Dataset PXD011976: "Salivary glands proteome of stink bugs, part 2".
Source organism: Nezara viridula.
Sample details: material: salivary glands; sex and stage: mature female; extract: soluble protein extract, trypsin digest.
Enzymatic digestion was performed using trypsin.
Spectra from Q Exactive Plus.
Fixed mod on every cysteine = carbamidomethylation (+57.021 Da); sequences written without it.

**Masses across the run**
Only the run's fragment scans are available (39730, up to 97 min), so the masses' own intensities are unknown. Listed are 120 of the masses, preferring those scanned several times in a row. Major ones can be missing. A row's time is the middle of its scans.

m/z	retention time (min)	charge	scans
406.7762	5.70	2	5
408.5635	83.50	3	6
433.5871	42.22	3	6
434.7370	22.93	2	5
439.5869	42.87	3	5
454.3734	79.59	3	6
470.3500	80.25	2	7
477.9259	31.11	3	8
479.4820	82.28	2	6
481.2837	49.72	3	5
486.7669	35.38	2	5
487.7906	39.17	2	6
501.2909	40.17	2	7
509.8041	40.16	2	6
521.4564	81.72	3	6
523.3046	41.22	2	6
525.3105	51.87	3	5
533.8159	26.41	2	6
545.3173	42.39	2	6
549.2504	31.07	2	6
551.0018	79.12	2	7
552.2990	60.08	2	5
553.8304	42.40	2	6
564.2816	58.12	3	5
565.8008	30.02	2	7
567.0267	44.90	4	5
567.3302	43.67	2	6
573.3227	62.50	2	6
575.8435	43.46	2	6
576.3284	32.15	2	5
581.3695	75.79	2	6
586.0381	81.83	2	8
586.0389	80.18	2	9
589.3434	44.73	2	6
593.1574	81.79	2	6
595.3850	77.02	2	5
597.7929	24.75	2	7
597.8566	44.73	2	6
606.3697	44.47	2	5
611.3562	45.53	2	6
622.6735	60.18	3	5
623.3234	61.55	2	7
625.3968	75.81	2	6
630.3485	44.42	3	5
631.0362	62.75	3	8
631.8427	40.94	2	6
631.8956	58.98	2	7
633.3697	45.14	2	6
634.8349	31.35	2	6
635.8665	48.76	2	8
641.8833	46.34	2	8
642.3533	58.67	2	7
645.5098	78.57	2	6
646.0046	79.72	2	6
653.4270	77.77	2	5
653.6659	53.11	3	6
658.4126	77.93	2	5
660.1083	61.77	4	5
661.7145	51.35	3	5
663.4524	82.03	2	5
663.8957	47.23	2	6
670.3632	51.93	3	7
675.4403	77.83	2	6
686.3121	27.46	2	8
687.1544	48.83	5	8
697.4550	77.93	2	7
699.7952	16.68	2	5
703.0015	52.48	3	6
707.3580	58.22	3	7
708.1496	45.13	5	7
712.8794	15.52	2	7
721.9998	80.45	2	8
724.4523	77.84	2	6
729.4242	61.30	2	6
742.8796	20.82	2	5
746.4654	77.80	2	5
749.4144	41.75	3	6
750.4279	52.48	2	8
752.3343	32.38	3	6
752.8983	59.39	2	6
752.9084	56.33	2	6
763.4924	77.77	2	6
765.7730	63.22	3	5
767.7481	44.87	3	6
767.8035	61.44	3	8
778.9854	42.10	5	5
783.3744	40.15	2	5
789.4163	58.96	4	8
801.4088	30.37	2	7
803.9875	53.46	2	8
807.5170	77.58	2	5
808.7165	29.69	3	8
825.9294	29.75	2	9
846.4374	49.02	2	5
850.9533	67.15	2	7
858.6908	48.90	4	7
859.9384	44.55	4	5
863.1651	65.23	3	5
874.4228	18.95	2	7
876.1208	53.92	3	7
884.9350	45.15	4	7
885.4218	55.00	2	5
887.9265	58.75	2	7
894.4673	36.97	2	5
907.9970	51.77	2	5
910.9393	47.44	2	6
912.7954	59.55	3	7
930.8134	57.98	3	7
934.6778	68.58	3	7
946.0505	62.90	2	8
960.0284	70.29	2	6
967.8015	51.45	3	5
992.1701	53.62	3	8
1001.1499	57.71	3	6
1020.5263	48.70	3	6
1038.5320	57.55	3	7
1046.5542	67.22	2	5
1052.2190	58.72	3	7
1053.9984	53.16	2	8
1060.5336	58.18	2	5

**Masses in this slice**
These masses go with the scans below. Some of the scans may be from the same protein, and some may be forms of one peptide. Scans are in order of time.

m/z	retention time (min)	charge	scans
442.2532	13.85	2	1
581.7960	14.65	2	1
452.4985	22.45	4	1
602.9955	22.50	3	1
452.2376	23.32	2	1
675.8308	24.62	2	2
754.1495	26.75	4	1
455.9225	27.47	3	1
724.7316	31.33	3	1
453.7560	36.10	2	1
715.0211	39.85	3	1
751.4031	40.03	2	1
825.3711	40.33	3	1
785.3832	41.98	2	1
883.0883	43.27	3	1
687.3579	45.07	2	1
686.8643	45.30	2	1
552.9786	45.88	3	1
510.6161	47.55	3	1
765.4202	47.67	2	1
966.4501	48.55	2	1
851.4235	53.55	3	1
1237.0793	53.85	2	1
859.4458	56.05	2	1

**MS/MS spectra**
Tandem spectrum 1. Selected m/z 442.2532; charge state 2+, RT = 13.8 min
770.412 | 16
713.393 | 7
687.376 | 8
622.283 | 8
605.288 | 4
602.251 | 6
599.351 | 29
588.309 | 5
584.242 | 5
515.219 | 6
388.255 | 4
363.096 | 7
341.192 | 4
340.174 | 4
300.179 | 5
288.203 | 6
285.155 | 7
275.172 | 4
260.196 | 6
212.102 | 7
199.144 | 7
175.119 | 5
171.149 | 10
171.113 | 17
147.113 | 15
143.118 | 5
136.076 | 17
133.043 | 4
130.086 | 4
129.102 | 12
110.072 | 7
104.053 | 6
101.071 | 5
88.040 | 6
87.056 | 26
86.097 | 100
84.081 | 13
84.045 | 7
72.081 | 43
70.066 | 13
Possible sequences:
  LGNPNIQK - 0.99
Peak identities:
m/z 70.066: immonium P
m/z 84.045: immonium Q-NH3
m/z 84.081: immonium K-NH3
m/z 86.097: immonium L/I
m/z 87.056: immonium N
m/z 101.071: immonium Q
m/z 129.102: y1-H2O
m/z 130.086: y1-NH3
m/z 143.118: a2
m/z 147.113: y1
m/z 171.113: b2
m/z 212.102: int NP
m/z 275.172: y2
m/z 285.155: b3
m/z 300.179: y5^2
m/z 388.255: y3
m/z 599.351: y5
m/z 713.393: y6
m/z 770.412: y7

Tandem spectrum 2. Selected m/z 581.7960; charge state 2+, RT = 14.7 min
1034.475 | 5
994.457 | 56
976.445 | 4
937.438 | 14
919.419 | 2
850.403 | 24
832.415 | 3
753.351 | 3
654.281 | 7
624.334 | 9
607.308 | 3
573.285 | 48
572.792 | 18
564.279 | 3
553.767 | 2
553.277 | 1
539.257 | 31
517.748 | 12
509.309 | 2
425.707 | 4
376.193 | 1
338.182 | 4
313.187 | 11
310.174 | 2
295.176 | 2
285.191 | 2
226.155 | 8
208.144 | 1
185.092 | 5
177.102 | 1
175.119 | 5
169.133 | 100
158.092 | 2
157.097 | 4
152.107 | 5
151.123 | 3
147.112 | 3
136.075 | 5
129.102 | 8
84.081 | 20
Possible sequences: no confident match

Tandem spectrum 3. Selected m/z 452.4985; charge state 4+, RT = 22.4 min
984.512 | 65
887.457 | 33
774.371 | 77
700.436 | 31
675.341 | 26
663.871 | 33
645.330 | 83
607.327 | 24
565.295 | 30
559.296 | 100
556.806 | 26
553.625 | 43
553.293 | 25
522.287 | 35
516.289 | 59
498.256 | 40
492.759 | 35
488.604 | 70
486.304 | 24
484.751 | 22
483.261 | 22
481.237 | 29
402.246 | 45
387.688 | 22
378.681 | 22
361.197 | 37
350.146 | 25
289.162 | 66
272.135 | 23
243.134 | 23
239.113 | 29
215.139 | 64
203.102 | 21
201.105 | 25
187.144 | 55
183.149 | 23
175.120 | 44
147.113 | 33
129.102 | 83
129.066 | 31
Possible sequences:
  IETHLTKPLEENINR - 0.99
Peak identities:
m/z 175.120: y1
m/z 215.139: a2
m/z 239.113: int TH
m/z 243.134: b2
m/z 272.135: y2-NH3
m/z 289.162: y2
m/z 378.681: y6-H2O^2
m/z 387.688: y6^2
m/z 402.246: y3
m/z 481.237: b4
m/z 488.604: y12^3
m/z 492.759: y8^2
m/z 516.289: y4
m/z 522.287: y13^3
m/z 556.806: y9^2
m/z 565.295: y14^3
m/z 607.327: y10^2
m/z 645.330: y5
m/z 663.871: y11^2
m/z 774.371: y6
m/z 887.457: y7
m/z 984.512: y8

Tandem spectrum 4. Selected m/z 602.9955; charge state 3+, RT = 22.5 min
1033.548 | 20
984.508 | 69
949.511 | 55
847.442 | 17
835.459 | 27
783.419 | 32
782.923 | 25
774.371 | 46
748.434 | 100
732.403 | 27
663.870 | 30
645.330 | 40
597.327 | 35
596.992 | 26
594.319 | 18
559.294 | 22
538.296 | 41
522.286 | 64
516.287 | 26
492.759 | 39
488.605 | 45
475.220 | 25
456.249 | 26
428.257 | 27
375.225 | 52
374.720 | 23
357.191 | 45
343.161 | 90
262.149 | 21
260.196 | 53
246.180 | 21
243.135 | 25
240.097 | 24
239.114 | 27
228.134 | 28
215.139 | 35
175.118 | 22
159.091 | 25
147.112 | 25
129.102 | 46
Same neutral mass as scan 3, at another charge and at about the same time. Recurring here: that scan's y4, y5, y6, y8, y8^2, y11^2, y12^3 and y13^3.
Possible sequences:
  IETHLTKPLEENINR - 0.99
Peak identities:
m/z 175.118: y1
m/z 215.139: a2
m/z 243.135: b2
m/z 488.605: y12^3
m/z 492.759: y8^2
m/z 516.287: y4
m/z 522.286: y13^3
m/z 594.319: b5
m/z 596.992: precursor-H2O^3
m/z 597.327: precursor-H2O^3+i
m/z 645.330: y5
m/z 663.870: y11^2
m/z 732.403: y12^2
m/z 774.371: y6
m/z 782.923: y13^2
m/z 783.419: y13^2+i
m/z 847.442: y14^2
m/z 984.508: y8
Looks chimeric with: EQNSPIYISR, 2+, precursor 603.81. Ions: y2 262.149, y4 538.296, y6 748.434, y7 835.459, y8 949.511

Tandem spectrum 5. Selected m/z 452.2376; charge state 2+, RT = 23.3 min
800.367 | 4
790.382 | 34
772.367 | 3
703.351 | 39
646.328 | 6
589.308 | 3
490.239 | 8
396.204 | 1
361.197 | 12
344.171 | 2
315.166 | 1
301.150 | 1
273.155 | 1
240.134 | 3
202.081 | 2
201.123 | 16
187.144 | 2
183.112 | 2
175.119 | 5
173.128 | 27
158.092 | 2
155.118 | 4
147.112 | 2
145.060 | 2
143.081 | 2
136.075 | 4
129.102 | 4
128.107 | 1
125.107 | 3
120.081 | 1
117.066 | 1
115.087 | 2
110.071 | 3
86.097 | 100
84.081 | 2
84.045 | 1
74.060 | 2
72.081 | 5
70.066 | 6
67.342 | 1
Possible sequences:
  LSGGVEWR - 0.99
Peak identities:
m/z 72.081: immonium V
m/z 84.045: immonium E-H2O
m/z 86.097: immonium L/I
m/z 117.066: int SG-CO
m/z 145.060: int SG
m/z 158.092: y1-NH3
m/z 173.128: a2
m/z 175.119: y1
m/z 183.112: b2-H2O
m/z 201.123: b2
m/z 202.081: int SGG
m/z 240.134: b3-H2O
m/z 301.150: int SGGV
m/z 315.166: b4
m/z 344.171: y2-NH3
m/z 361.197: y2
m/z 490.239: y3
m/z 589.308: y4
m/z 646.328: y5
m/z 703.351: y6
m/z 772.367: y7-H2O
m/z 790.382: y7

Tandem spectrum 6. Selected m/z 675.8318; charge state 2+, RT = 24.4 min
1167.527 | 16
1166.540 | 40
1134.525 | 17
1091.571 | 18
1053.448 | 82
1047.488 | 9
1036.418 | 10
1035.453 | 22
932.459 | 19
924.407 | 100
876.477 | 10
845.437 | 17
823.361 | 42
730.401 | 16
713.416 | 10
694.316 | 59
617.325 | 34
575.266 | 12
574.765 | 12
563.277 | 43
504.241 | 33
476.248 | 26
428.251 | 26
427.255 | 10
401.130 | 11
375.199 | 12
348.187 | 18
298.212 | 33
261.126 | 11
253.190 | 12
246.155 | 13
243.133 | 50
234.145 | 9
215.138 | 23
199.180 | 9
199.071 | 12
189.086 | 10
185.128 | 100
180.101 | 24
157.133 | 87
Possible sequences:
  ALLETEMSGANSK - 0.99
Peak identities:
m/z 157.133: a2
m/z 185.128: b2
m/z 215.138: int LE-CO
m/z 234.145: y2
m/z 243.133: int LE
m/z 298.212: b3
m/z 348.187: y3
m/z 427.255: b4
m/z 476.248: y5
m/z 563.277: y6
m/z 574.765: y11-H2O^2
m/z 575.266: y11-H2O^2+i
m/z 694.316: y7
m/z 823.361: y8
m/z 924.407: y9
m/z 1036.418: y10-NH3
m/z 1053.448: y10
m/z 1166.540: y11
Looks chimeric with: IM[Oxidation]NTYSVVPSPK, 2+, precursor 676.35. Ions: b2 261.126, y4 428.251, y7 713.416, y8 876.477, y10 1091.571

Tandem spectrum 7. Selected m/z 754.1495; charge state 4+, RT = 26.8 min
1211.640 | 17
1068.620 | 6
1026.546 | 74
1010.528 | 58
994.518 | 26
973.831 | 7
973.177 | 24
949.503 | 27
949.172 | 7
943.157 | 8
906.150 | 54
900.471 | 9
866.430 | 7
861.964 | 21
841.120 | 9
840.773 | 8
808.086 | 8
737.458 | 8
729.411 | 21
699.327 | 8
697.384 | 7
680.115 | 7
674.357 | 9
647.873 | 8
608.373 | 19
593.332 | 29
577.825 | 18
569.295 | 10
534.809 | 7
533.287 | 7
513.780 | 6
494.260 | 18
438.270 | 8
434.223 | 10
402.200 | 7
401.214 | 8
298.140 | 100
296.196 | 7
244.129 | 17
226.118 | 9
Possible sequences: unidentified

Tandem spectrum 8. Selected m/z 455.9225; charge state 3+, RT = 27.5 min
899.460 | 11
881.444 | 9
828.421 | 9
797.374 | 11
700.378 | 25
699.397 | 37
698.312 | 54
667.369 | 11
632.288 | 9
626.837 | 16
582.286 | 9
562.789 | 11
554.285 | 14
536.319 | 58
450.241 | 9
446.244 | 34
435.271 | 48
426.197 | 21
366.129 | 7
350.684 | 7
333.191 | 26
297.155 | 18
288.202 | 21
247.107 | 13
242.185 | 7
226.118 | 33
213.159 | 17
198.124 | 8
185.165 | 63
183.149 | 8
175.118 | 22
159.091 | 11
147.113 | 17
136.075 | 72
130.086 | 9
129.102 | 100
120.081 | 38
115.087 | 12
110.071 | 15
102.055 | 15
Possible sequences:
  IKPQAEYTFIR - 0.99
Peak identities:
m/z 102.055: immonium E
m/z 120.081: immonium F
m/z 136.075: immonium Y
m/z 175.118: y1
m/z 242.185: b2
m/z 288.202: y2
m/z 297.155: int PQA
m/z 426.197: int PQAE
m/z 435.271: y3
m/z 536.319: y4
m/z 562.789: y9^2
m/z 626.837: y10^2
m/z 667.369: b6
m/z 828.421: y6
m/z 881.444: y7-H2O
m/z 899.460: y7

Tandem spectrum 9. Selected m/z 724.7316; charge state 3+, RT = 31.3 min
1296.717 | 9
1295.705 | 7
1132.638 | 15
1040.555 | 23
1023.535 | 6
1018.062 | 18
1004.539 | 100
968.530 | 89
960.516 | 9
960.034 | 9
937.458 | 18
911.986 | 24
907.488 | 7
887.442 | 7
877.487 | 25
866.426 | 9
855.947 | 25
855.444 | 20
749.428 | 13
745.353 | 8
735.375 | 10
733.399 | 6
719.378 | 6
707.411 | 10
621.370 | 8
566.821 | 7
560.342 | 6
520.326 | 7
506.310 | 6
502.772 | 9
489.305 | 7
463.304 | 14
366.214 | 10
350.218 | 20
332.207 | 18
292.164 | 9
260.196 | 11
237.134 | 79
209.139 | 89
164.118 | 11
Possible sequences:
  HVILGTQQYKPAEFATQIK - 0.99
Peak identities:
m/z 209.139: a2
m/z 237.134: b2
m/z 260.196: y2
m/z 292.164: int YK
m/z 332.207: b3-H2O
m/z 350.218: b3
m/z 366.214: b7-H2O^2
m/z 463.304: b4
m/z 489.305: y4
m/z 502.772: y9^2
m/z 520.326: b5
m/z 560.342: y5
m/z 566.821: y10^2
m/z 621.370: b6
m/z 707.411: y6
m/z 733.399: b13^2
m/z 749.428: b7
m/z 855.444: y15^2
m/z 855.947: y15^2+i
m/z 877.487: b8
m/z 907.488: y8
m/z 911.986: y16^2
m/z 968.530: y17^2
m/z 1004.539: y9
m/z 1018.062: y18^2
m/z 1023.535: b9-NH3
m/z 1040.555: b9
m/z 1132.638: y10
m/z 1295.705: y11
m/z 1296.717: y11+i

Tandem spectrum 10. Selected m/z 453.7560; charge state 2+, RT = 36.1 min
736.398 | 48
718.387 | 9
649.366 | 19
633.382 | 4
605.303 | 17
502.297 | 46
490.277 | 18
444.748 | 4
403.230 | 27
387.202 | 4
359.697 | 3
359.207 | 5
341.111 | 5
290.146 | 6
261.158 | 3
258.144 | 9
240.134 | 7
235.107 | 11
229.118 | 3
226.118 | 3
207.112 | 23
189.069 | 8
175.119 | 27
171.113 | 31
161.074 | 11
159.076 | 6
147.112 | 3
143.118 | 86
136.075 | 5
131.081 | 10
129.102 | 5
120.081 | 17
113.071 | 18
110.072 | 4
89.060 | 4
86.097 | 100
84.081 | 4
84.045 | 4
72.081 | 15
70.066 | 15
Possible sequences:
  GLSFVLDR - 0.99
Peak identities:
m/z 72.081: immonium V
m/z 86.097: immonium L/I
m/z 120.081: immonium F
m/z 143.118: a2
m/z 171.113: b2
m/z 175.119: y1
m/z 207.112: int SF-CO
m/z 229.118: int LD
m/z 235.107: int SF
m/z 240.134: b3-H2O
m/z 258.144: b3
m/z 290.146: y2
m/z 359.697: y6-H2O^2
m/z 387.202: b4-H2O
m/z 403.230: y3
m/z 444.748: precursor-H2O^2
m/z 502.297: y4
m/z 649.366: y5
m/z 718.387: y6-H2O
m/z 736.398: y6

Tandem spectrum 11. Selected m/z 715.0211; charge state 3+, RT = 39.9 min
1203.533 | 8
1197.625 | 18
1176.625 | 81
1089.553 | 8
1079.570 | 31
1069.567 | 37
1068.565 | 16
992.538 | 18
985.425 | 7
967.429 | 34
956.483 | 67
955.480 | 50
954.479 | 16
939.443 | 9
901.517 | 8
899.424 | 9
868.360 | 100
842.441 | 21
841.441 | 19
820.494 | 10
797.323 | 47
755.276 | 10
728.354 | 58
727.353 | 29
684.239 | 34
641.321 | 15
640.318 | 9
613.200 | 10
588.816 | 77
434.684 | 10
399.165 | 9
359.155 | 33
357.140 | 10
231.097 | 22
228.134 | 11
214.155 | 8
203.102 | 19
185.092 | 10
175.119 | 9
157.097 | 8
Possible sequences:
  CEHDAALAVPSGDAQFLTIK - 0.90
Peak identities:
m/z 157.097: int PS-CO
m/z 185.092: int PS
m/z 357.140: int PSGD
m/z 399.165: b7^2
m/z 434.684: b8^2
m/z 588.816: y11^2
m/z 613.200: b5
m/z 684.239: b6
m/z 797.323: b7
m/z 820.494: y7
m/z 868.360: b8
m/z 967.429: b9
m/z 992.538: y9
m/z 1079.570: y10
m/z 1176.625: y11

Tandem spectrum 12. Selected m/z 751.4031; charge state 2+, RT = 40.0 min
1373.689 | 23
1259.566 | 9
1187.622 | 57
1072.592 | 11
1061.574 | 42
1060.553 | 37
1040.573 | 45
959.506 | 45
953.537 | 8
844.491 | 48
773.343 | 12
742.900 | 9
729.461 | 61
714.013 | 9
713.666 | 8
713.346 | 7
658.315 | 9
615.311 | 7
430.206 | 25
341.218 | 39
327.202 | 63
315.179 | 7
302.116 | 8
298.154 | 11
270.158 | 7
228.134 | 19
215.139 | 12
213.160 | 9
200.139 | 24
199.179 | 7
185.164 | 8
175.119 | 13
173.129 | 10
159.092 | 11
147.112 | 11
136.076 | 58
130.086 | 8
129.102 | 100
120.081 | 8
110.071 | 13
Possible sequences:
  KWDLDN[Deamidated]GITLVAR - 0.99
Peak identities:
m/z 159.092: immonium W
m/z 175.119: y1
m/z 298.154: b2-NH3
m/z 315.179: b2
m/z 430.206: b3
m/z 658.315: b5
m/z 729.461: y7
m/z 773.343: b6
m/z 844.491: y8
m/z 959.506: y9
m/z 1072.592: y10
m/z 1187.622: y11
m/z 1373.689: y12

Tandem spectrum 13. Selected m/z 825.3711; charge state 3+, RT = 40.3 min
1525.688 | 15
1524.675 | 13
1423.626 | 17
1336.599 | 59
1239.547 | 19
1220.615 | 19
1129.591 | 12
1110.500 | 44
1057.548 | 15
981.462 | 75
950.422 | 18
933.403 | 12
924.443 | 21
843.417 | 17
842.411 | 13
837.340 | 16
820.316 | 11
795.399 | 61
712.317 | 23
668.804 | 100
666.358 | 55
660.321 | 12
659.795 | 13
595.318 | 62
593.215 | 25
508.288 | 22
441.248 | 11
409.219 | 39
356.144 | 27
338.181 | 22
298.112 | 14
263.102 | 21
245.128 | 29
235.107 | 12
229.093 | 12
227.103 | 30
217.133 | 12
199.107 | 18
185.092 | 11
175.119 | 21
Possible sequences:
  FDESNPFITSPEEGEEASVAYR - 0.99
Peak identities:
m/z 175.119: y1
m/z 185.092: int SP
m/z 199.107: int PE-CO
m/z 217.133: int PF-CO
m/z 227.103: int PE
m/z 235.107: a2
m/z 245.128: int PF
m/z 263.102: b2
m/z 338.181: y2
m/z 356.144: int PEE
m/z 409.219: y3
m/z 508.288: y4
m/z 593.215: b5
m/z 595.318: y5
m/z 659.795: y12-H2O^2
m/z 666.358: y6
m/z 668.804: y12^2
m/z 712.317: y13^2
m/z 795.399: y7
m/z 820.316: b7-NH3
m/z 837.340: b7
m/z 924.443: y8
m/z 933.403: b8-NH3
m/z 950.422: b8
m/z 981.462: y9
m/z 1110.500: y10
m/z 1239.547: y11
m/z 1336.599: y12
m/z 1423.626: y13
m/z 1524.675: y14
m/z 1525.688: y14+i

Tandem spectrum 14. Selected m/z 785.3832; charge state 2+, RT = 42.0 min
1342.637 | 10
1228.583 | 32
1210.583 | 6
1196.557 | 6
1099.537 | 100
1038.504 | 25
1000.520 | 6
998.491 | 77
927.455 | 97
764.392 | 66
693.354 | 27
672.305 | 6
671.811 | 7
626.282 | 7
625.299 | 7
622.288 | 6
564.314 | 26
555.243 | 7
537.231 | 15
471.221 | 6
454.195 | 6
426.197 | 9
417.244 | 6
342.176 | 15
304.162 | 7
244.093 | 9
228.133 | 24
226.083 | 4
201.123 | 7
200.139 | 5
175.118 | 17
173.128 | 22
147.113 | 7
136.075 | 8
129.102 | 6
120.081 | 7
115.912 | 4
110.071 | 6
Possible sequences: no reliable match

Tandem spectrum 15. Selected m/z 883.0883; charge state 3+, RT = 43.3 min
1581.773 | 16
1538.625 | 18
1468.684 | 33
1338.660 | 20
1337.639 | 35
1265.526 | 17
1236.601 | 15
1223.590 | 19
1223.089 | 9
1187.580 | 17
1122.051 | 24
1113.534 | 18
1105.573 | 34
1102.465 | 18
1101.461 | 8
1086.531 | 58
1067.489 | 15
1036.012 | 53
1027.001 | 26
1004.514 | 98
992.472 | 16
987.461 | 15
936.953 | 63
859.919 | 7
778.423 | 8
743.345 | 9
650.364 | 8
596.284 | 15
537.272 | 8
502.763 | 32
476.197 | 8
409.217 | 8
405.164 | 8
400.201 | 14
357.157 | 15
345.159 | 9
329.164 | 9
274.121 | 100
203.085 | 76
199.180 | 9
Possible sequences:
  AMAMATPTPGHLMTMTPEQLQAYR - 0.99
Peak identities:
m/z 203.085: b2
m/z 274.121: b3
m/z 405.164: b4
m/z 409.217: y3
m/z 476.197: b5
m/z 502.763: y8^2
m/z 537.272: y4
m/z 650.364: y5
m/z 778.423: y6
m/z 859.919: y14^2
m/z 936.953: y16^2
m/z 1004.514: y8
m/z 1027.001: y18-H2O^2
m/z 1036.012: y18^2
m/z 1086.531: y19^2
m/z 1105.573: y9
m/z 1113.534: y20-NH3^2
m/z 1122.051: y20^2
m/z 1187.580: y21^2
m/z 1223.089: y22^2
m/z 1223.590: y22^2+i
m/z 1236.601: y10
m/z 1337.639: y11
m/z 1468.684: y12
m/z 1581.773: y13

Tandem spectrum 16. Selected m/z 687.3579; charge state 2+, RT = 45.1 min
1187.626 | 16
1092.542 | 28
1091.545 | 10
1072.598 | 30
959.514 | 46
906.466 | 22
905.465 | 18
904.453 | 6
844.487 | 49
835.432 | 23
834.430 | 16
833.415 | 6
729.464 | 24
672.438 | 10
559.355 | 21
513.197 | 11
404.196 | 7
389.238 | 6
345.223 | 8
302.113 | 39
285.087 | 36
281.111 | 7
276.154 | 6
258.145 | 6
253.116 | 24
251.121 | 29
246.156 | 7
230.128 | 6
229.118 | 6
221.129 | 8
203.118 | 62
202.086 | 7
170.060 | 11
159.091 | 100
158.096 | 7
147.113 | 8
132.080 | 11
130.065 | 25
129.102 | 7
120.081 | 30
Against scan 12, this peptide measures about 128.09 Da lighter. Shared peaks include that scan's y7, y8, y9, y10 and y11. Moved by the same mass: that scan's b3 to 302.113 (b2 here).
Possible sequences:
  WDLDN[Deamidated]GITLVAR - 0.99
Peak identities:
m/z 159.091: immonium W
m/z 229.118: int DL
m/z 246.156: y2
m/z 302.113: b2
m/z 345.223: y3
m/z 559.355: y5
m/z 672.438: y6
m/z 729.464: y7
m/z 844.487: y8
m/z 959.514: y9
m/z 1072.598: y10
m/z 1187.626: y11

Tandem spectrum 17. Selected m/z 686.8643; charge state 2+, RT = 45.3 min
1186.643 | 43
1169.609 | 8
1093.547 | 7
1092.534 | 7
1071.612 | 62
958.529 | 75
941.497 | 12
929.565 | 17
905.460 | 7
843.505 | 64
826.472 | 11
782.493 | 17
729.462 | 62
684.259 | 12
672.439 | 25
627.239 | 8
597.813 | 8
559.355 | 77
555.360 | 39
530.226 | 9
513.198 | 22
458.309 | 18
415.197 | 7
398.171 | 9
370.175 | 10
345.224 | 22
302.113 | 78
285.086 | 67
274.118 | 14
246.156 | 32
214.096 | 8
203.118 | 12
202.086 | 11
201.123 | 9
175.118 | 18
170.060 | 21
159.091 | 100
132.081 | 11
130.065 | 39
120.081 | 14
Relative to scan 16, this peptide measures about 0.99 Da lighter. Shared peaks include that scan's b2, y2, y3, y5, y6 and y7. Moved by the same mass: that scan's y8 to 843.505, y9 to 958.529, y10 to 1071.612, y11 to 1186.643.
Possible sequences:
  WDLDNGITLVAR - 0.99
Peak identities:
m/z 159.091: immonium W
m/z 175.118: y1
m/z 246.156: y2
m/z 274.118: a2
m/z 302.113: b2
m/z 345.224: y3
m/z 415.197: b3
m/z 458.309: y4
m/z 530.226: b4
m/z 559.355: y5
m/z 627.239: b5-NH3
m/z 672.439: y6
m/z 684.259: b6-NH3
m/z 729.462: y7
m/z 826.472: y8-NH3
m/z 843.505: y8
m/z 941.497: y9-NH3
m/z 958.529: y9
m/z 1071.612: y10
m/z 1169.609: y11-NH3
m/z 1186.643: y11

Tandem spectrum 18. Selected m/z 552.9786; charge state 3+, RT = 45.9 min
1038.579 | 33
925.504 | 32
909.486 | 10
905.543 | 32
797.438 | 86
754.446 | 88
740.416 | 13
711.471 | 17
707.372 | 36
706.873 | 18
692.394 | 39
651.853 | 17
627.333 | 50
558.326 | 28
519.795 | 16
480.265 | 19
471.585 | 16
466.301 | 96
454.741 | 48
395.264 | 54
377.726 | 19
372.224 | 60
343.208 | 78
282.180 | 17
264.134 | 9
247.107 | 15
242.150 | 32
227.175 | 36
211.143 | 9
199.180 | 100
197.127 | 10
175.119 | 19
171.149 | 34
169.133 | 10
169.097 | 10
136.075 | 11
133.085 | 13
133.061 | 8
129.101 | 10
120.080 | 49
Possible sequences:
  ILQYTLQGLFHPAR - 0.99
Peak identities:
m/z 120.080: immonium F
m/z 136.075: immonium Y
m/z 169.097: int PA
m/z 175.119: y1
m/z 199.180: a2
m/z 227.175: b2
m/z 242.150: int LQ
m/z 343.208: y3
m/z 454.741: y8-NH3^2
m/z 480.265: y4
m/z 519.795: y9^2
m/z 627.333: y5
m/z 651.853: y11^2
m/z 706.873: y12-H2O^2
m/z 707.372: y12-NH3^2
m/z 740.416: y6
m/z 797.438: y7
m/z 925.504: y8
m/z 1038.579: y9

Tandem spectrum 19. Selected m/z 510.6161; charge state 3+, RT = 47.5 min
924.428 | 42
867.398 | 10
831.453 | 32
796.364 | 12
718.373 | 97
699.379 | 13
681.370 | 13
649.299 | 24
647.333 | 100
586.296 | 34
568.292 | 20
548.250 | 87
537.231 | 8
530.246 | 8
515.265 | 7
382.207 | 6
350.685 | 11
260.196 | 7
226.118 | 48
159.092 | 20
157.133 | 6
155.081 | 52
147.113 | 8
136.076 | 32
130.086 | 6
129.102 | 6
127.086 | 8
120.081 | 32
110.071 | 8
Possible sequences:
  WTVQAILAGSDQIK - 0.99
Peak identities:
m/z 129.102: y1-H2O
m/z 130.086: y1-NH3
m/z 147.113: y1
m/z 159.092: immonium W
m/z 260.196: y2
m/z 350.685: y7-H2O^2
m/z 515.265: b4
m/z 568.292: b5-H2O
m/z 586.296: b5
m/z 647.333: y6
m/z 681.370: b6-H2O
m/z 699.379: b6
m/z 718.373: y7
m/z 831.453: y8

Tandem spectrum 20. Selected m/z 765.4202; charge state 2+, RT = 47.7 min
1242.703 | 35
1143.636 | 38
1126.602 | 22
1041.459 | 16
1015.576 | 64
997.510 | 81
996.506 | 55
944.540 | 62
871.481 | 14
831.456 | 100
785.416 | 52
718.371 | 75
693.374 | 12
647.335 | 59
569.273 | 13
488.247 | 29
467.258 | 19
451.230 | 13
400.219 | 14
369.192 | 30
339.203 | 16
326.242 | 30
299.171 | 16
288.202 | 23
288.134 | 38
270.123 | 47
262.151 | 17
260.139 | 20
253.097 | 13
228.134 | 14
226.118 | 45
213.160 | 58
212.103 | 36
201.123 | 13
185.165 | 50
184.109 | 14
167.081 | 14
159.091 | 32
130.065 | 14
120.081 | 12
The same neutral mass as scan 19, in a different charge state and at about the same time. Recurring here: scan 19's y6, y7 and y8.
Possible sequences:
  WTVQAILAGSDQIK - 0.99
Peak identities:
m/z 159.091: immonium W
m/z 201.123: int TV
m/z 228.134: int VQ
m/z 260.139: a2
m/z 270.123: b2-H2O
m/z 288.134: b2
m/z 299.171: int VQA
m/z 369.192: b3-H2O
m/z 400.219: int TVQA
m/z 569.273: b5-NH3
m/z 647.335: y6
m/z 718.371: y7
m/z 831.456: y8
m/z 944.540: y9
m/z 1015.576: y10
m/z 1126.602: y11-NH3
m/z 1143.636: y11
m/z 1242.703: y12

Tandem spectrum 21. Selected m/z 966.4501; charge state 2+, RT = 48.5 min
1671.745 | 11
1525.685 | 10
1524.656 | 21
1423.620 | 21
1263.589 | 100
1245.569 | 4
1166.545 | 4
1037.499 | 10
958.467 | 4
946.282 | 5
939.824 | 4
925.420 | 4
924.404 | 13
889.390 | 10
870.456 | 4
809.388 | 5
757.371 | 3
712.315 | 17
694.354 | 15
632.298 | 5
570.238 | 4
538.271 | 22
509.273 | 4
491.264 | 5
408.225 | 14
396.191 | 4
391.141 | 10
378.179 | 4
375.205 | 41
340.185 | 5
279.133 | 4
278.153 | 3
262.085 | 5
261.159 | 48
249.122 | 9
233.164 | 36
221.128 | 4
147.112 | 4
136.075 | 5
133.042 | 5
Possible sequences:
  IFFTCPELDDGVYPMK - 0.99
Peak identities:
m/z 133.042: immonium C(cam)
m/z 136.075: immonium Y
m/z 147.112: y1
m/z 221.128: int FT-CO
m/z 233.164: a2
m/z 249.122: int FT
m/z 261.159: b2
m/z 262.085: int TC
m/z 278.153: y2
m/z 340.185: int PEL
m/z 375.205: y3
m/z 378.179: int FFT-H2O
m/z 396.191: int FFT
m/z 408.225: b3
m/z 491.264: b4-H2O
m/z 509.273: b4
m/z 538.271: y4
m/z 570.238: int PELDD
m/z 632.298: y11^2
m/z 694.354: y6
m/z 712.315: y12^2
m/z 809.388: y7
m/z 924.404: y8
m/z 1037.499: y9
m/z 1166.545: y10
m/z 1245.569: y11-H2O
m/z 1263.589: y11
m/z 1423.620: y12
m/z 1524.656: y13
m/z 1671.745: y14

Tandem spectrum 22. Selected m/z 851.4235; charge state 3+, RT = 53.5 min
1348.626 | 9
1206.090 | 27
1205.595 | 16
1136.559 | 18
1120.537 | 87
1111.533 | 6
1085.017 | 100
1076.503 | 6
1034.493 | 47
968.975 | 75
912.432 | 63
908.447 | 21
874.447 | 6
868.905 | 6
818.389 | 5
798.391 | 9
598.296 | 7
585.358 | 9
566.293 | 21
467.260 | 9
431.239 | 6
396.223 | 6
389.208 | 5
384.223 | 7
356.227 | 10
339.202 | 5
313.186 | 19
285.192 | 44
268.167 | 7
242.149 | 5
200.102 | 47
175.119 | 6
Possible sequences:
  AAGLATMISTMRPDIDNIDEYVR - 0.99
Peak identities:
m/z 175.119: y1
m/z 200.102: b3
m/z 242.149: int AGL
m/z 285.192: a4
m/z 313.186: b4
m/z 356.227: a5
m/z 384.223: b5
m/z 467.260: b6-H2O
m/z 566.293: y4
m/z 598.296: b7-H2O
m/z 818.389: y13^2
m/z 908.447: y7
m/z 912.432: y15^2
m/z 968.975: y16^2
m/z 1034.493: y17^2
m/z 1076.503: y18-NH3^2
m/z 1085.017: y18^2
m/z 1111.533: y19-H2O^2
m/z 1120.537: y19^2
m/z 1136.559: y9
m/z 1205.595: y21^2
m/z 1206.090: y21^2+i
m/z 1348.626: y11

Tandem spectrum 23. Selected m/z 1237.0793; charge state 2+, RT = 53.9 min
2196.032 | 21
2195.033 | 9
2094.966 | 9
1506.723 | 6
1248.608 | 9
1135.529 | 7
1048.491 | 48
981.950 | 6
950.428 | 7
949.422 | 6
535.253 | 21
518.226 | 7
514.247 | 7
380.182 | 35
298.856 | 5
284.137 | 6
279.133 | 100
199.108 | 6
Possible sequences: no reliable match

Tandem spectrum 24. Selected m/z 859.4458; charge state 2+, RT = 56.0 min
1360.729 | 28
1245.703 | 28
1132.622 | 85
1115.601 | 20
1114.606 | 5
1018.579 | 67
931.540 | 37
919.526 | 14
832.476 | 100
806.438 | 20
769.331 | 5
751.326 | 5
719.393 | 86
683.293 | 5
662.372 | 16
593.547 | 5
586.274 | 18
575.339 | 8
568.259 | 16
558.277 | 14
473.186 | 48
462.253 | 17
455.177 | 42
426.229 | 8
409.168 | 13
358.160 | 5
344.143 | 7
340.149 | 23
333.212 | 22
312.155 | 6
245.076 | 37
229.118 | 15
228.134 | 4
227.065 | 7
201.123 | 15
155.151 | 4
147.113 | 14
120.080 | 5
Possible sequences:
  EDLDLNSVLGSLESVK - 0.99
Peak identities:
m/z 147.113: y1
m/z 201.123: int SL
m/z 227.065: b2-H2O
m/z 228.134: int LN
m/z 229.118: int DL
m/z 245.076: b2
m/z 333.212: y3
m/z 340.149: b3-H2O
m/z 344.143: int DLD
m/z 358.160: b3
m/z 455.177: b4-H2O
m/z 462.253: y4
m/z 473.186: b4
m/z 558.277: a5
m/z 568.259: b5-H2O
m/z 575.339: y5
m/z 586.274: b5
m/z 662.372: y6
m/z 683.293: b6-NH3
m/z 719.393: y7
m/z 769.331: b7-H2O
m/z 832.476: y8
m/z 931.540: y9
m/z 1018.579: y10
m/z 1114.606: y11-H2O
m/z 1115.601: y11-NH3
m/z 1132.622: y11
m/z 1245.703: y12
m/z 1360.729: y13

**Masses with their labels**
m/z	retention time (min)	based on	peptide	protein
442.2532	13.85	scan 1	LGNPNIQK	UBX domain-containing protein (A0A9P0E350)
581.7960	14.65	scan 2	unknown	-
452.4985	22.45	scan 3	IETHLTKPLEENINR	Coiled-coil domain-containing protein (A0A9P0H5E7)
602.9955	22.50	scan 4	IETHLTKPLEENINR	Coiled-coil domain-containing protein (A0A9P0H5E7)
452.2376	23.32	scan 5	LSGGVEWR	Eukaryotic translation initiation factor 3 subunit D (A0A9P0E2V2)
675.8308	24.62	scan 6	ALLETEMSGANSK	Coiled-coil domain-containing protein (A0A9P0H5E7)
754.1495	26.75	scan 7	unknown	-
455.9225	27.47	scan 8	IKPQAEYTFIR	UBX domain-containing protein (A0A9P0E350)
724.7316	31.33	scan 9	HVILGTQQYKPAEFATQIK	Eukaryotic translation initiation factor 3 subunit D (A0A9P0E2V2)
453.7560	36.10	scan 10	GLSFVLDR	UBX domain-containing protein (A0A9P0E350)
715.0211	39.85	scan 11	CEHDAALAVPSGDAQFLTIK	Eukaryotic translation initiation factor 3 subunit D (A0A9P0E2V2)
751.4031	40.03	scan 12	KWDLDN[Deamidated]GITLVAR	Eukaryotic translation initiation factor 3 subunit D (A0A9P0E2V2)
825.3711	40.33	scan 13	FDESNPFITSPEEGEEASVAYR	Eukaryotic translation initiation factor 3 subunit D (A0A9P0E2V2)
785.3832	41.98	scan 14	unknown	-
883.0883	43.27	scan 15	AMAMATPTPGHLMTMTPEQLQAYR	TOG domain-containing protein (A0A9P0MII8)
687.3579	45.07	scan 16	WDLDN[Deamidated]GITLVAR	Eukaryotic translation initiation factor 3 subunit D (A0A9P0E2V2)
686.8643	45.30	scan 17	WDLDNGITLVAR	Eukaryotic translation initiation factor 3 subunit D (A0A9P0E2V2)
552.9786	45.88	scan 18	ILQYTLQGLFHPAR	TOG domain-containing protein (A0A9P0MII8)
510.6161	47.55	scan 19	WTVQAILAGSDQIK	Eukaryotic translation initiation factor 3 subunit D (A0A9P0E2V2)
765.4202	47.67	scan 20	WTVQAILAGSDQIK	Eukaryotic translation initiation factor 3 subunit D (A0A9P0E2V2)
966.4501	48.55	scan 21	IFFTCPELDDGVYPMK	UBX domain-containing protein (A0A9P0E350)
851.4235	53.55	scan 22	AAGLATMISTMRPDIDNIDEYVR	TOG domain-containing protein (A0A9P0MII8)
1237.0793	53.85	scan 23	unknown	-
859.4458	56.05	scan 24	EDLDLNSVLGSLESVK	UBX domain-containing protein (A0A9P0E350)

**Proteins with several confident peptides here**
- Scans 1, 8, 10, 21 and 24: 5 peptides of UBX domain-containing protein (NEZAVI_LOCUS3729, A0A9P0E350). These scans cover residues 93-108, 171-178, 219-242 and 297-307 of its 383 residues.
- Scans 3, 4 and 6: 2 peptides of Coiled-coil domain-containing protein (NEZAVI_LOCUS5960, A0A9P0H5E7). These scans cover residues 72-84 and 113-127 of its 208 residues.
- Scans 5, 9, 11, 12, 13, 16, 17, 19 and 20: 7 peptides of Eukaryotic translation initiation factor 3 subunit D (NEZAVI_LOCUS565, A0A9P0E2V2). These scans cover residues 336-357, 360-392, 401-408, 433-446 and 461-479 of its 542 residues.
- Scans 15, 18 and 22: 3 peptides of TOG domain-containing protein (NEZAVI_LOCUS6526, A0A9P0MII8). These scans cover residues 366-389, 606-628 and 1249-1262 of its 1307 residues.